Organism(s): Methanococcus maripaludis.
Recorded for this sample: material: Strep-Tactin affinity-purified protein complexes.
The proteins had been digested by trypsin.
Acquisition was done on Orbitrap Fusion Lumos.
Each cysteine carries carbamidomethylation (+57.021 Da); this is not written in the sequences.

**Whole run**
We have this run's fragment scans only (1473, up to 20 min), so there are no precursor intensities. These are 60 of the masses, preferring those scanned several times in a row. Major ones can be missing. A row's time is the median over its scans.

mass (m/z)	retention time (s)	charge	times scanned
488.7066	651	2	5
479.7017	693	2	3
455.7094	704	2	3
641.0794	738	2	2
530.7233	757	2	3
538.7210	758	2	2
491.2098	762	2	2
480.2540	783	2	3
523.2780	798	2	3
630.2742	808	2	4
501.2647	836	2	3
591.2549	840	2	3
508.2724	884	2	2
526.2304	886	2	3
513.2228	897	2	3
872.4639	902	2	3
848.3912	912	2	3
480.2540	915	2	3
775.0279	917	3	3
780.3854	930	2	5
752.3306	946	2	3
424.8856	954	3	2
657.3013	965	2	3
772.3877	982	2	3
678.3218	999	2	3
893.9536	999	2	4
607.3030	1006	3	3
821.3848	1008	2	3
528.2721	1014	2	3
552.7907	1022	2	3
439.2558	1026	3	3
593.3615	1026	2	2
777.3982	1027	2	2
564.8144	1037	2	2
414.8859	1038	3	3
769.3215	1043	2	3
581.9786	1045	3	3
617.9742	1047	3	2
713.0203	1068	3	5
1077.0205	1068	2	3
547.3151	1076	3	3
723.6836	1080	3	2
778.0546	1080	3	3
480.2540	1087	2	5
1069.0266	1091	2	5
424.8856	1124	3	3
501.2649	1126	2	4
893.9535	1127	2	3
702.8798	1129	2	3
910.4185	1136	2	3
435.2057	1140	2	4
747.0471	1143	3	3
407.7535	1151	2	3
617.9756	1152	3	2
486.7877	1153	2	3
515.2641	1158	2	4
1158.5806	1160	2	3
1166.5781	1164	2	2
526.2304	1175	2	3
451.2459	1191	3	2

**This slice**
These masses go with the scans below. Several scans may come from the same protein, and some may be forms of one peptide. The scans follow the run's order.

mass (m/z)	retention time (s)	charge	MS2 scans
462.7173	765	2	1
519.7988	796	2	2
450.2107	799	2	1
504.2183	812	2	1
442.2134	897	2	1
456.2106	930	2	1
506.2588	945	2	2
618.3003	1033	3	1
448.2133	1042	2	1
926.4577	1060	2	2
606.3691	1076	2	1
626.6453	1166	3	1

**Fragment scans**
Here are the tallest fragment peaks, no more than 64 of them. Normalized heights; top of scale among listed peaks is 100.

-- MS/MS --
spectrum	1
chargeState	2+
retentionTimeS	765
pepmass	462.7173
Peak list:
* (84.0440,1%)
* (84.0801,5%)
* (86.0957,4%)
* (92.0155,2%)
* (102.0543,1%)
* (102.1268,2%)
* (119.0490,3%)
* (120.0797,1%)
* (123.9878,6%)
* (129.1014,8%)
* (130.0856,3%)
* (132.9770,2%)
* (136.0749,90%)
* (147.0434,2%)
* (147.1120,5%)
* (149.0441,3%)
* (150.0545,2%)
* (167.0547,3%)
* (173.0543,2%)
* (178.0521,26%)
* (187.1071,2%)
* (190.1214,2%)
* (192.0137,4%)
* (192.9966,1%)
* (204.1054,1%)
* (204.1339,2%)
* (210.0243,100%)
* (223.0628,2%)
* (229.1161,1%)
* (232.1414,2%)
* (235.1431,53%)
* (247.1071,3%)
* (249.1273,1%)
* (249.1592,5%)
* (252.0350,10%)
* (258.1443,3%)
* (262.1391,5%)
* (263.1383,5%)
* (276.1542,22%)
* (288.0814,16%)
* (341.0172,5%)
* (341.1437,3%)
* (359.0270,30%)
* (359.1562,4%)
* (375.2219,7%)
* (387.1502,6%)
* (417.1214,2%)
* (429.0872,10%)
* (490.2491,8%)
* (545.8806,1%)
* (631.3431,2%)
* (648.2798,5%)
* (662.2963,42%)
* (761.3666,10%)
Assignment: unidentified

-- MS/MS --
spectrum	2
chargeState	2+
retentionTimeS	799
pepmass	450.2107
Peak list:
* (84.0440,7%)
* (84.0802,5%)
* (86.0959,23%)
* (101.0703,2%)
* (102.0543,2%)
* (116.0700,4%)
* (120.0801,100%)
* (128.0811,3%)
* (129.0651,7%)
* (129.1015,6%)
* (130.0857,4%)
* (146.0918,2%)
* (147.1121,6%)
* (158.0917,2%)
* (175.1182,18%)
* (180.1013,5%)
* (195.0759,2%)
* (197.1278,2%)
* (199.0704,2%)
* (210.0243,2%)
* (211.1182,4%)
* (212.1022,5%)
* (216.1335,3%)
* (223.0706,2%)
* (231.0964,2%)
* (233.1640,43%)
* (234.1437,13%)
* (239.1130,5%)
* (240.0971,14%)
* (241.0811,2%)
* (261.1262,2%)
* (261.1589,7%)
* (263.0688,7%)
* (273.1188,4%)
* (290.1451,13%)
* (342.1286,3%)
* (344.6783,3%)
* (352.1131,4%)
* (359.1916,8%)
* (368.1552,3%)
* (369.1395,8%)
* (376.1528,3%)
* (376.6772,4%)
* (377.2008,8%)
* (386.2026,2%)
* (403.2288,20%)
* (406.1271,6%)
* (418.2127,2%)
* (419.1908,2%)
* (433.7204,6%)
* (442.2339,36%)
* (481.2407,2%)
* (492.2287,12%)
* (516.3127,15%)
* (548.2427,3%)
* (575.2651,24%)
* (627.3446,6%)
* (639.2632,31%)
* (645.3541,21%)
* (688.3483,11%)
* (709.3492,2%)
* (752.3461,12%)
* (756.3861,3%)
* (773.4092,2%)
Assignment: FLM[+15.9949]DE[+14.0157]SK
Confidence: good, 90%
Could also be: none in contention
Protein: S-layer protein (slp, Q6M088)
Marked peaks: 120.0801 = Imm-F, 233.1640 = a2+, 639.2632 = y5+, 575.2651 = y5-CH4SO+, 86.0959 = Imm-L/I, 234.1437 = y2+, 492.2287 = y4+, 752.3461 = y6+, 688.3483 = y6-CH4SO+, 377.2008 = y3+, 359.1916 = y3-H2O+, 263.0688 = internal M[+15.9949]D, 261.1589 = b2+, 129.1015 = y1-H2O+, 406.1271 = internal M[+15.9949]DE[+14.0157], 147.1121 = y1+, 84.0802 = Imm-K-NH3, 376.6772 = y6++, 130.0857 = y1-NH3+, 376.1528 = internal LM[+15.9949]D, 344.6783 = y6-CH4SO++, 216.1335 = y2-H2O+, 261.1262 = internal LM[+15.9949], 231.0964 = internal E[+14.0157]S, 418.2127 = p-CH4SO++

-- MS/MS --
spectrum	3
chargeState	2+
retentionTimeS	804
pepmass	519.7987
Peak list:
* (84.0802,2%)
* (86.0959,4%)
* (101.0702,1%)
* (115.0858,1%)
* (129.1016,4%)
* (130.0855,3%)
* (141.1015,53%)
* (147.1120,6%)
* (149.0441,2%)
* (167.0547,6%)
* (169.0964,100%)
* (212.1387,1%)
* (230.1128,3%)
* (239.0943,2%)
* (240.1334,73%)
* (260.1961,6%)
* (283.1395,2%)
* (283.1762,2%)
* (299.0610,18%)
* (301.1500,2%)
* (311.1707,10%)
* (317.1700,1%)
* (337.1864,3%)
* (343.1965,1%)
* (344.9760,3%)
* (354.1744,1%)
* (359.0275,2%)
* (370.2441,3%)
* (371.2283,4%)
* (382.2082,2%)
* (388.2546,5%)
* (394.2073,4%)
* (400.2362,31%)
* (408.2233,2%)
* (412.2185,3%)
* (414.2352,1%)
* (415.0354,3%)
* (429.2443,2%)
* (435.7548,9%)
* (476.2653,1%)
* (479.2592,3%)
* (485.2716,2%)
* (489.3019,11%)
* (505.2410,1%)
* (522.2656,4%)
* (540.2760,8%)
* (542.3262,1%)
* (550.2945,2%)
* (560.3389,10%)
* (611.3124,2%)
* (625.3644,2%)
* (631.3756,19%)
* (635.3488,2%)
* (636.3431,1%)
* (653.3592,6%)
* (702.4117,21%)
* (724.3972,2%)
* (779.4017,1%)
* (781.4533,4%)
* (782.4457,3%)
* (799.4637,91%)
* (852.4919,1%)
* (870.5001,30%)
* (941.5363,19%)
Assignment: PAAPAAATQLK
Confidence: firm, 99%
Could also be: none in contention
Protein: S-layer protein (slp, Q6M088)
Marked peaks: 169.0964 = b2+, 799.4637 = y8+, 240.1334 = b3+, 141.1015 = a2+, 400.2362 = y8++, 870.5001 = y9+, 702.4117 = y7+, 941.5363 = y10+, 631.3756 = y6+, 489.3019 = y4+, 311.1707 = internal AAPA, 560.3389 = y5+, 435.7548 = y9++, 540.2760 = internal PAAATQ, 260.1961 = y2+, 147.1120 = y1+, 388.2546 = y3+, 129.1016 = y1-H2O+, 371.2283 = y3-NH3+, 781.4533 = y8-H2O+, 86.0959 = Imm-L/I, 230.1128 = internal TQ, 412.2185 = internal PAAAT, 130.0855 = y1-NH3+, 337.1864 = b4+, 782.4457 = y8-NH3+, 479.2592 = b6+, 370.2441 = y3-H2O+, 408.2233 = b5+, 301.1500 = internal ATQ, 283.1395 = internal ATQ-H2O, 550.2945 = b7+, 84.0802 = Imm-K-NH3, 779.4017 = b9+, 212.1387 = a3+, 343.1965 = y7-NH3++, 852.4919 = y9-H2O+, 414.2352 = internal ATQL, 542.3262 = y5-H2O+, 101.0702 = Imm-Q

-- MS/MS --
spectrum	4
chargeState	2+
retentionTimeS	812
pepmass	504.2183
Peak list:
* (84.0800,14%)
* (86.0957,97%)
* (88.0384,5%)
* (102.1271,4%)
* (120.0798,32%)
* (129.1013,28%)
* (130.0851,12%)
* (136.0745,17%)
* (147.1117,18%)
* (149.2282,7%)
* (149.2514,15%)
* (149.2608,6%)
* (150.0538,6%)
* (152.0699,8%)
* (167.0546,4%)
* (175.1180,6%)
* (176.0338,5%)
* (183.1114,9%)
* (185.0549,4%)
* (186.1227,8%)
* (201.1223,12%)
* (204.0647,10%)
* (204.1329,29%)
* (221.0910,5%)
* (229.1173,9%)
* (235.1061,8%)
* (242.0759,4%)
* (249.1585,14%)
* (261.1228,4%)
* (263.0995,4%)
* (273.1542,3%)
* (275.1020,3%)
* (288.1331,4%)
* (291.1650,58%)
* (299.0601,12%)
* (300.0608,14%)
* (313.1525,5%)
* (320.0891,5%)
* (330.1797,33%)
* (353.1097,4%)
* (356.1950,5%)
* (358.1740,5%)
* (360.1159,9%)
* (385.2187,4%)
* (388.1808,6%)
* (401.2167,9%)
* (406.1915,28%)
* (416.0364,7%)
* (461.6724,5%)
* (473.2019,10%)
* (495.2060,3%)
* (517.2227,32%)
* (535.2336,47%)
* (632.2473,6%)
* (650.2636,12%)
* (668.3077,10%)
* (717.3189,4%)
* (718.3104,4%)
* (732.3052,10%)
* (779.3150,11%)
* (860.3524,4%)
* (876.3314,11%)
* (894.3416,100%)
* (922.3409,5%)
Assignment: LDFD[-18.0106]EDSGK
Confidence: fair, 70%
Could also be: none in contention
Protein: S-layer protein (slp, Q6M088), if the peptide is right
Marked peaks: 894.3416 = y8+, 86.0957 = Imm-L/I, 291.1650 = y3+, 535.2336 = y5+, 517.2227 = y5-H2O+, 120.0798 = Imm-F, 204.1329 = y2+, 406.1915 = y4+, 129.1013 = y1-H2O+, 147.1117 = y1+, 84.0800 = Imm-K-NH3, 130.0851 = y1-NH3+, 201.1223 = a2+, 876.3314 = y8-H2O+, 779.3150 = y7+, 473.2019 = b4+, 229.1173 = b2+, 360.1159 = internal DFD[-18.0106], 235.1061 = internal DF-CO, 186.1227 = y2-H2O+, 632.2473 = y6+, 388.1808 = y4-H2O+, 358.1740 = b3-H2O+, 88.0384 = Imm-D, 263.0995 = internal DF, 273.1542 = y3-H2O+, 495.2060 = p-H2O++

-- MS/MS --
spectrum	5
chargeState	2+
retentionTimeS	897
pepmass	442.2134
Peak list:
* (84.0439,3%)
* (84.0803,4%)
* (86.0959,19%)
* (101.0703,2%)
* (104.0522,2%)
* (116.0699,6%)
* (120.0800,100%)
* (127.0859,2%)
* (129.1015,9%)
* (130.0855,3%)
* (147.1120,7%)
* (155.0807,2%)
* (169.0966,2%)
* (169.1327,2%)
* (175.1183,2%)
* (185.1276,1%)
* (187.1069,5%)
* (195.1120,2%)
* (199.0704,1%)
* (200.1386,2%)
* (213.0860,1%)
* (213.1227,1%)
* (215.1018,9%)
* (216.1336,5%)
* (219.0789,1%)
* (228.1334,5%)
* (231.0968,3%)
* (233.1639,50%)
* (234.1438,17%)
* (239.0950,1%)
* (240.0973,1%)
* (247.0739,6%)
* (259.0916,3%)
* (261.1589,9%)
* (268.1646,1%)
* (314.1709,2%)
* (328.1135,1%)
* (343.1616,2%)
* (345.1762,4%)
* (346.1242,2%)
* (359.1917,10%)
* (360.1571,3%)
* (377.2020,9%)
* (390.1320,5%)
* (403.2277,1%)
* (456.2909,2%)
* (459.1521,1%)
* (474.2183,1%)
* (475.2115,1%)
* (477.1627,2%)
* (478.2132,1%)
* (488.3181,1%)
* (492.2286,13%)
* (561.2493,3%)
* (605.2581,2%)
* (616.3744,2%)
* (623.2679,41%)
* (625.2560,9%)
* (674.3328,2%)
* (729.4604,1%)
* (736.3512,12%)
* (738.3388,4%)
Compared with scan 2, the neutral mass is about 15.99 Da lighter. The peaks in common include scan 2's b2+, y1+, y2+, y3+ and y4+. Shifted by that mass: scan 2's y5+ to 623.2679, y6+ to 736.3512.
Assignment: FLMDE[+14.0157]SK
Confidence: good, 90%
Could also be: none in contention
Protein: S-layer protein (slp, Q6M088)
Marked peaks: 120.0800 = Imm-F, 233.1639 = a2+, 623.2679 = y5+, 86.0959 = Imm-L/I, 234.1438 = y2+, 492.2286 = y4+, 736.3512 = y6+, 359.1917 = y3-H2O+, 377.2020 = y3+, 261.1589 = b2+, 129.1015 = y1-H2O+, 147.1120 = y1+, 247.0739 = internal MD, 390.1320 = internal MDE[+14.0157], 216.1336 = y2-H2O+, 84.0803 = Imm-K-NH3, 130.0855 = y1-NH3+, 360.1571 = internal LMD, 231.0968 = internal E[+14.0157]S, 259.0916 = internal DE[+14.0157], 605.2581 = y5-H2O+, 104.0522 = Imm-M, 477.1627 = internal MDE[+14.0157]S, 346.1242 = internal DE[+14.0157]S, 213.0860 = internal E[+14.0157]S-H2O, 328.1135 = internal DE[+14.0157]S-H2O, 474.2183 = y4-H2O+, 219.0789 = internal MD-CO

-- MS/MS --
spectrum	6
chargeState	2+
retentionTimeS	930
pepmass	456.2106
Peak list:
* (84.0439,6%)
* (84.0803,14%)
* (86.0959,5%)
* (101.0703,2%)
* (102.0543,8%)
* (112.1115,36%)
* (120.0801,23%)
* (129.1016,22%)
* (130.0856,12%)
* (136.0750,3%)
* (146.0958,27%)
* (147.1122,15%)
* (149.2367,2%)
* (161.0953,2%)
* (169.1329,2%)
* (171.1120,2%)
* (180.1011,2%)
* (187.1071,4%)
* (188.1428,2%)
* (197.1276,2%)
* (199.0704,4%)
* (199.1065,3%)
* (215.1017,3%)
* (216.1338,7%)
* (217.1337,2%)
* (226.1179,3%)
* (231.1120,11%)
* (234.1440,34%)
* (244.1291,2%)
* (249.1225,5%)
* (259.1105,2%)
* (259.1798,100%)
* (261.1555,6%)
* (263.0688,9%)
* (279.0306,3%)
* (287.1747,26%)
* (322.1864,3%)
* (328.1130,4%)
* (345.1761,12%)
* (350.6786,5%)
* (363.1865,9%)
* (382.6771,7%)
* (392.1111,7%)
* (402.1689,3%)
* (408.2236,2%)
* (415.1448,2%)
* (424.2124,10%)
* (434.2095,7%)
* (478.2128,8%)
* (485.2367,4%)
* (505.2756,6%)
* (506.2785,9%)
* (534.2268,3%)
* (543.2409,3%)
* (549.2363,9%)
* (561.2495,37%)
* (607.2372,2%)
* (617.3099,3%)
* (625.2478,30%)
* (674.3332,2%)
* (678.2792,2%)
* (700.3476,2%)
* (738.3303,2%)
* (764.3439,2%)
Assignment: [+26.0157]-FLM[+15.9949]DESK
Confidence: fair, 80%
Could also be: none in contention
Protein: S-layer protein (slp, Q6M088), if the peptide is right
Marked peaks: 259.1798 = a2+, 561.2495 = y5-CH4SO+, 234.1440 = y2+, 625.2478 = y5+, 146.0958 = a1+, 287.1747 = b2+, 120.0801 = Imm-F, 129.1016 = y1-H2O+, 147.1122 = y1+, 84.0803 = Imm-K-NH3, 130.0856 = y1-NH3+, 345.1761 = y3-H2O+, 424.2124 = p-CH4SO++, 263.0688 = internal M[+15.9949]D, 363.1865 = y3+, 549.2363 = b4+, 478.2128 = y4+, 102.0543 = Imm-E, 216.1338 = y2-H2O+, 434.2095 = b3+, 392.1111 = internal M[+15.9949]DE, 84.0439 = Imm-E-H2O, 86.0959 = Imm-L/I, 485.2367 = b4-CH4SO+, 674.3332 = y6-CH4SO+, 607.2372 = y5-H2O+, 678.2792 = b5+, 738.3303 = y6+

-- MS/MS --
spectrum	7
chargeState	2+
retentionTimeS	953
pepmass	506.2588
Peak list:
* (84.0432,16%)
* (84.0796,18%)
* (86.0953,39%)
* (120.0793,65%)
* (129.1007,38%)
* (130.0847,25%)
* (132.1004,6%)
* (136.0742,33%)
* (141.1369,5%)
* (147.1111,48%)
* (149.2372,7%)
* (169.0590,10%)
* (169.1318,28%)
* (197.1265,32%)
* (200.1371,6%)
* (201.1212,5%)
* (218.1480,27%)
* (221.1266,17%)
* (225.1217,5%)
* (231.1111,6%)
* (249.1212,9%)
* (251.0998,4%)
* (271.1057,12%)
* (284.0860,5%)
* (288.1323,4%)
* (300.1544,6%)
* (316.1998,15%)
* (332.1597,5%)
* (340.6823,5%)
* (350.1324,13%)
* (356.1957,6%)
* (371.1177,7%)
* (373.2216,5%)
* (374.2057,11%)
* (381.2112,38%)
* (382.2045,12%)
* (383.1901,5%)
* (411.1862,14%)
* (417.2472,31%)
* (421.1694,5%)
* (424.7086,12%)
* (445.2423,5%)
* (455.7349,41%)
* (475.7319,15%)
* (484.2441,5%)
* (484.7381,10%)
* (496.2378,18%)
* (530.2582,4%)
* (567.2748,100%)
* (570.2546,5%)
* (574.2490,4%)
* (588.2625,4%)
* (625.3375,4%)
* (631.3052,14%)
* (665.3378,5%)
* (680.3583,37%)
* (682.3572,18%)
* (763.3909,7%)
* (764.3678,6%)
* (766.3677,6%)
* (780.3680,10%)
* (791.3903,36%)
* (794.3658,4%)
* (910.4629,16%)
Assignment: TFT[-18.0106]IADYAK
Confidence: good, 85%
Could also be: none in contention
Protein: S-layer protein (slp, Q6M088)
Marked peaks: 567.2748 = y5+, 120.0793 = Imm-F, 147.1111 = y1+, 455.7349 = y8++, 86.0953 = Imm-L/I, 381.2112 = y3+, 129.1007 = y1-H2O+, 680.3583 = y6+, 136.0742 = Imm-Y, 197.1265 = internal T[-18.0106]I, 417.2472 = a4+, 169.1318 = internal T[-18.0106]I-CO, 218.1480 = y2+, 130.0847 = y1-NH3+, 496.2378 = y4+, 84.0796 = Imm-K-NH3, 221.1266 = a2+, 910.4629 = y8+, 631.3052 = b6+, 350.1324 = internal ADY, 382.2045 = y7++, 249.1212 = b2+, 763.3909 = y7+, 766.3677 = a7+, 231.1111 = b2-H2O+, 200.1371 = y2-H2O+, 300.1544 = internal IAD, 340.6823 = y6++, 383.1901 = internal T[-18.0106]IAD, 421.1694 = internal ADYA, 201.1212 = y2-NH3+, 445.2423 = b4+, 332.1597 = b3+, 794.3658 = b7+

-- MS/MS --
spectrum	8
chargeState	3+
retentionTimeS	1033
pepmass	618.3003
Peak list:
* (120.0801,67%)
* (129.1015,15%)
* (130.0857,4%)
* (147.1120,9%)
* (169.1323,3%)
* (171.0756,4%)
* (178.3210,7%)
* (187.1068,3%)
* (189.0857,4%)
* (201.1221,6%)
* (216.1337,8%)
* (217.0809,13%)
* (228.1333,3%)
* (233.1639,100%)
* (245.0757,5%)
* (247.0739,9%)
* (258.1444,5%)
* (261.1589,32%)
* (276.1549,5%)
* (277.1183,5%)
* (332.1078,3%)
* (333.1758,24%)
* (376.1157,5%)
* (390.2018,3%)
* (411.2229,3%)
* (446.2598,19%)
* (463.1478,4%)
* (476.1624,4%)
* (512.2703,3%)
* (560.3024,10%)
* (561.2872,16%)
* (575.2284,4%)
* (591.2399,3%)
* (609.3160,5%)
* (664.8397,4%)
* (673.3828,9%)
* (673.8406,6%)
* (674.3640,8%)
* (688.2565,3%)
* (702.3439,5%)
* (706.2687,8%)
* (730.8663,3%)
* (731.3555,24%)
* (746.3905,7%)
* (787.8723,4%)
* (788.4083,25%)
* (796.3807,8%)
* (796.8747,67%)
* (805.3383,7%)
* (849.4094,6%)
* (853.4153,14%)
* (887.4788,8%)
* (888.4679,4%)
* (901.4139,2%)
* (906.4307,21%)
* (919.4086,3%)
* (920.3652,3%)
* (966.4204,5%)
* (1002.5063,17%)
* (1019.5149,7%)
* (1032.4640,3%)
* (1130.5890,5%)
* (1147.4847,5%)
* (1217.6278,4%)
Compared with scan 2, the neutral mass is about 953.47 Da heavier. Shared peaks include scan 2's b2+ and y1+. Moved by the same mass, divided by the ion's charge: scan 2's y6++ to 853.4153 (y15++ here).
Assignment: FLMDESKDVNIN[+0.9840]IGEK
Confidence: tentative, 55%
Could also be: FLMDESKDVN[+0.9840]INIGEK [tentative, 45%]
Protein: S-layer protein (slp, Q6M088)
Marked peaks, assuming the first: 233.1639 = a2+, 796.8747 = y14++, 120.0801 = Imm-F, 261.1589 = b2+, 788.4083 = y7+, 731.3555 = y13++, 333.1758 = y3+, 446.2598 = y4+, 1002.5063 = y9+, 561.2872 = y5+, 129.1015 = y1-H2O+, 853.4153 = y15++, 217.0809 = internal ES, 147.1120 = y1+, 247.0739 = internal MD, 887.4788 = y8+, 216.1337 = internal SK, 674.3640 = y6+, 673.8406 = y12++, 609.3160 = y11++, 245.0757 = internal DE, 376.1157 = internal MDE, 276.1549 = y2+, 258.1444 = y2-H2O+, 966.4204 = b8+, 130.0857 = y1-NH3+, 1217.6278 = y11+, 787.8723 = y14-H2O++, 189.0857 = internal ES-CO, 664.8397 = y12-H2O++, 463.1478 = internal MDES, 228.1333 = internal NI, 332.1078 = internal DES

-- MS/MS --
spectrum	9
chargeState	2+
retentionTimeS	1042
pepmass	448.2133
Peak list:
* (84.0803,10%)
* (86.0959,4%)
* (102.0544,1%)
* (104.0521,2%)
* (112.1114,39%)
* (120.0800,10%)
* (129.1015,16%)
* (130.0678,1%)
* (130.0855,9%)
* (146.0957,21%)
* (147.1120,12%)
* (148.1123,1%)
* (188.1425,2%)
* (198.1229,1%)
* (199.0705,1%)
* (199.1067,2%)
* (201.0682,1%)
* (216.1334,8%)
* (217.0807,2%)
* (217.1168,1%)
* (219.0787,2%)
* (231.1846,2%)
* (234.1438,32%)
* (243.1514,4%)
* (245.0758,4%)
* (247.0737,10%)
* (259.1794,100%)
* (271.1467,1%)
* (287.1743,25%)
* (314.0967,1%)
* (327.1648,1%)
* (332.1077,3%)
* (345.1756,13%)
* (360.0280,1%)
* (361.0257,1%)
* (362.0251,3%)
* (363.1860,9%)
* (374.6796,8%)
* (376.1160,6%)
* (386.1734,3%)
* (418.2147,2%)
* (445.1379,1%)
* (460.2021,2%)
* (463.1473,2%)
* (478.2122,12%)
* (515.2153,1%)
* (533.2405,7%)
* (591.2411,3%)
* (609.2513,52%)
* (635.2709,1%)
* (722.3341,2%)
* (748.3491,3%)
Assignment: [+26.0157]-FLMDESK
Confidence: fair, 80%
Could also be: none in contention
Protein: S-layer protein (slp, Q6M088), if the peptide is right
Marked peaks: 259.1794 = a2+, 609.2513 = y5+, 234.1438 = y2+, 287.1743 = b2+, 146.0957 = a1+, 129.1015 = y1-H2O+, 345.1756 = y3-H2O+, 147.1120 = y1+, 478.2122 = y4+, 120.0800 = Imm-F, 247.0737 = internal MD, 84.0803 = Imm-K-NH3, 130.0855 = y1-NH3+, 363.1860 = y3+, 216.1334 = y2-H2O+, 533.2405 = b4+, 376.1160 = internal MDE, 86.0959 = Imm-L/I, 245.0758 = internal DE, 332.1077 = internal DES, 591.2411 = y5-H2O+, 463.1473 = internal MDES, 722.3341 = y6+, 219.0787 = internal MD-CO, 217.0807 = internal ES, 104.0521 = Imm-M, 418.2147 = b3+, 460.2021 = y4-H2O+, 102.0544 = Imm-E, 199.0705 = internal ES-H2O, 314.0967 = internal DES-H2O, 217.1168 = y2-NH3+

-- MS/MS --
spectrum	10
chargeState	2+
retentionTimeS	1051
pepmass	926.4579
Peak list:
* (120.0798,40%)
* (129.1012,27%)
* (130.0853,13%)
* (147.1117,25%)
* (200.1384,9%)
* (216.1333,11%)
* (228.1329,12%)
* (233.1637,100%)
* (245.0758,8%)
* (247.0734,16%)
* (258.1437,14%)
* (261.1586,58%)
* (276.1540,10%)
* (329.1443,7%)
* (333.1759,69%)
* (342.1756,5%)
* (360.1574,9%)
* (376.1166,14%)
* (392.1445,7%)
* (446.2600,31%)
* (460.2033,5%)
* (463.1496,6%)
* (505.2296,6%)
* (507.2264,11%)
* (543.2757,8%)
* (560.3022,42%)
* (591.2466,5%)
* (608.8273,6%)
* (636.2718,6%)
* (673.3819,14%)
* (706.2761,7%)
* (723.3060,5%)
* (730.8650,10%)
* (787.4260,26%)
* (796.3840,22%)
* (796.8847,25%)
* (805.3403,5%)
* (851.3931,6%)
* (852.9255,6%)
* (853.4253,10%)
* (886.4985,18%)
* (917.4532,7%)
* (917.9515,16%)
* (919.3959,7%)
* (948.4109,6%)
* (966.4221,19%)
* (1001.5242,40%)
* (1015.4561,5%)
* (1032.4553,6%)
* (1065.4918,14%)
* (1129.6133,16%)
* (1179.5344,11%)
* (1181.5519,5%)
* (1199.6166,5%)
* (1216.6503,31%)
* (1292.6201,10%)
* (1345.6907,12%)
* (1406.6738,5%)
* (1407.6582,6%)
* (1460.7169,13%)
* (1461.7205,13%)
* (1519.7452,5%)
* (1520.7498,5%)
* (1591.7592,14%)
Against scan 5, this peptide measures about 968.49 Da heavier. Recurring here: that scan's b2+ and y1+. Moved by the same mass: that scan's y3+ to 1345.6907 (y12+ here), y4+ to 1460.7169 (y13+ here), y5+ to 1591.7592 (y14+ here).
Assignment: FLMDESKDVNINIGEK
Confidence: firm, 99%
Could also be: none in contention
Protein: S-layer protein (slp, Q6M088)
Marked peaks: 233.1637 = a2+, 333.1759 = y3+, 261.1586 = b2+, 560.3022 = y5+, 120.0798 = Imm-F, 1001.5242 = y9+, 446.2600 = y4+, 1216.6503 = y11+, 129.1012 = y1-H2O+, 787.4260 = y7+, 147.1117 = y1+, 796.8847 = y14++ M+1, 796.3840 = y14++, 966.4221 = b8+, 886.4985 = y8+, 1129.6133 = y10+, 247.0734 = internal MD, 917.9515 = p-NH3++, 1591.7592 = y14+, 376.1166 = internal MDE, 673.3819 = y6+, 258.1437 = y2-H2O+, 1065.4918 = b9+, 1461.7205 = y13+ M+1, 1460.7169 = y13+, 130.0853 = y1-NH3+, 1345.6907 = y12+, 228.1329 = internal NI, 507.2264 = b4+, 1179.5344 = b10+, 216.1333 = internal SK, 853.4253 = y15++ M+1, 730.8650 = y13++, 276.1540 = y2+, 1292.6201 = b11+, 360.1574 = internal LMD, 200.1384 = internal NI-CO, 245.0758 = internal DE, 543.2757 = y5-NH3+, 329.1443 = internal DVN, 917.4532 = p-H2O++, 636.2718 = b5+, 852.9255 = y15++, 608.8273 = y11++, 463.1496 = internal MDES, 948.4109 = b8-H2O+, 851.3931 = b7+, 1520.7498 = b13+ M+1, 1519.7452 = b13+, 1199.6166 = y11-NH3+, 342.1756 = internal NIN, 1406.6738 = b12+, 460.2033 = internal DESK, 723.3060 = b6+

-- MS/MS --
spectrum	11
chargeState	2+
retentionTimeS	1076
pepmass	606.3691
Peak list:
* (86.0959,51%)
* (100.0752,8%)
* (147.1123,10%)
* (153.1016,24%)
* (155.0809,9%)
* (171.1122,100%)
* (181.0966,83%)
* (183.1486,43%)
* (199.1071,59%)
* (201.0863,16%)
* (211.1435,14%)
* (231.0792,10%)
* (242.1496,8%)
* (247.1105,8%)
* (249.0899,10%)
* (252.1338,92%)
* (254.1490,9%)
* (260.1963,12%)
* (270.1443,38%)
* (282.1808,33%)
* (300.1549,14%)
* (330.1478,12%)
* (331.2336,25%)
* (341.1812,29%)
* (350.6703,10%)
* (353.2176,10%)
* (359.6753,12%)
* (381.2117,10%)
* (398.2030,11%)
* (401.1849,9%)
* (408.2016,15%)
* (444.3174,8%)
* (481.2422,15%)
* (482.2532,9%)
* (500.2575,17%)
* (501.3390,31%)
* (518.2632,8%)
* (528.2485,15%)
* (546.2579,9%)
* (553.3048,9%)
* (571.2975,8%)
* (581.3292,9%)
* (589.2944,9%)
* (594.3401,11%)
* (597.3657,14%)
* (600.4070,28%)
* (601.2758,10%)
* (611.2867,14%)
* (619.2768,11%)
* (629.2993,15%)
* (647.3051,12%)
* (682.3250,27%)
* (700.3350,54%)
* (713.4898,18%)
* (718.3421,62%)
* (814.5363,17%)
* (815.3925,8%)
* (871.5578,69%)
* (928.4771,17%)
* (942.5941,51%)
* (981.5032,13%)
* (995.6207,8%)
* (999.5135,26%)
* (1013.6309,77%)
Assignment: [+26.0157]-ATAAGTIVGIALK
Confidence: good, 85%
Could also be: none in contention
Protein: S-layer protein (slp, Q6M088)
Marked peaks: 171.1122 = a2+, 252.1338 = b3-H2O+, 181.0966 = b2-H2O+, 1013.6309 = y11+, 871.5578 = y9+, 199.1071 = b2+, 86.0959 = Imm-L/I, 942.5941 = y10+, 270.1443 = b3+, 501.3390 = y5+, 341.1812 = b4+, 600.4070 = y6+, 331.2336 = y3+, 713.4898 = y7+, 814.5363 = y8+, 481.2422 = b6-H2O+, 597.3657 = p-H2O++, 260.1963 = y2+, 398.2030 = b5+, 147.1123 = y1+, 242.1496 = a3+, 444.3174 = y4+, 995.6207 = y11-H2O+

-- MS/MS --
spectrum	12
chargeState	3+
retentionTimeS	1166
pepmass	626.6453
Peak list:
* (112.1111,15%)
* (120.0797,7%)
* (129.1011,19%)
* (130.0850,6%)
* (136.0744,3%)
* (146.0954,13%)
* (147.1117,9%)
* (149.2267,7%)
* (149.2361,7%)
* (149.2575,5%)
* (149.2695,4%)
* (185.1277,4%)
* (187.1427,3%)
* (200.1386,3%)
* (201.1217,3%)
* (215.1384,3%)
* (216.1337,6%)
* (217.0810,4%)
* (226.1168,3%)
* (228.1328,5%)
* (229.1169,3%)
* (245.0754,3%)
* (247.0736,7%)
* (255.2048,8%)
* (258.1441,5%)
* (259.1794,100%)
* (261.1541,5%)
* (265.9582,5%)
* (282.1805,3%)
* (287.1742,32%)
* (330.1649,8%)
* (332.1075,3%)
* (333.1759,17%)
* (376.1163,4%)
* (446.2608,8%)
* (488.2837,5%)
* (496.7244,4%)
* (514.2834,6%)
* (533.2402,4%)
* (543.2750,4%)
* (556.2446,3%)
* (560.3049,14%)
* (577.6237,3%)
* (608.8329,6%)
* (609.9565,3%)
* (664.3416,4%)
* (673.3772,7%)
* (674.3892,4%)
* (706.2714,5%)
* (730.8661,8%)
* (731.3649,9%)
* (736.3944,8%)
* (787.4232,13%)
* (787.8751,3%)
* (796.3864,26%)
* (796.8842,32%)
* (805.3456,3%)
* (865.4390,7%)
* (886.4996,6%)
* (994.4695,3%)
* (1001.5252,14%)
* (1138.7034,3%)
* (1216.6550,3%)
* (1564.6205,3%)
Against scan 10, this peptide measures about 26.01 Da heavier. Shared peaks include scan 10's y6+, y7+, y8+, y9+, y11+, y11++, y13++ and y14++. Shifted by that mass: scan 10's b2+ to 287.1742, b4+ to 533.2402.
Assignment: [+26.0157]-FLMDESKDVNINIGEK
Confidence: fair, 80%
Could also be: none in contention
Protein: S-layer protein (slp, Q6M088), if the peptide is right
Marked peaks: 259.1794 = a2+, 287.1742 = b2+, 796.8842 = y14++ M+1, 796.3864 = y14++, 129.1011 = y1-H2O+, 333.1759 = y3+, 1001.5252 = y9+, 560.3049 = y5+, 787.4232 = y7+, 146.0954 = a1+, 731.3649 = y13++ M+1, 147.1117 = y1+, 730.8661 = y13++, 446.2608 = y4+, 247.0736 = internal MD, 673.3772 = y6+, 120.0797 = Imm-F, 608.8329 = y11++, 886.4996 = y8+, 216.1337 = internal SK, 130.0850 = y1-NH3+, 228.1328 = internal NI, 258.1441 = y2-H2O+, 496.7244 = b8++, 217.0810 = internal ES, 533.2402 = b4+, 543.2750 = y5-NH3+, 664.3416 = y12-H2O++, 376.1163 = internal MDE, 200.1386 = internal NI-CO, 332.1075 = internal DES, 787.8751 = y14-NH3++, 245.0754 = internal DE, 1216.6550 = y11+

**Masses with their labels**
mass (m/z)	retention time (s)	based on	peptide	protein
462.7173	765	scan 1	not assigned	-
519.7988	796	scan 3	PAAPAAATQLK	slp
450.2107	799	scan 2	FLM[+15.9949]DE[+14.0157]SK	slp
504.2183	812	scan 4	LDFD[-18.0106]EDSGK (uncertain)	slp, if the peptide is right
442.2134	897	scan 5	FLMDE[+14.0157]SK	slp
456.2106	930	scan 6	[+26.0157]-FLM[+15.9949]DESK (uncertain)	slp, if the peptide is right
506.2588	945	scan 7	TFT[-18.0106]IADYAK	slp
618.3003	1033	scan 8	FLMDESKDVNIN[+0.9840]IGEK (site uncertain)	slp
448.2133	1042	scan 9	[+26.0157]-FLMDESK (uncertain)	slp, if the peptide is right
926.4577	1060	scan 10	FLMDESKDVNINIGEK	slp
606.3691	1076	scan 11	[+26.0157]-ATAAGTIVGIALK	slp
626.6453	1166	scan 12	[+26.0157]-FLMDESKDVNINIGEK (uncertain)	slp, if the peptide is right

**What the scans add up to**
- Scans 2, 3, 5, 7, 8, 10 and 11: 5 peptides of S-layer protein (slp, Q6M088). These scans cover residues 331-341, 404-416, 430-438 and 452-467 of its 575 residues. Scans 4, 6, 9 and 12 may belong here too.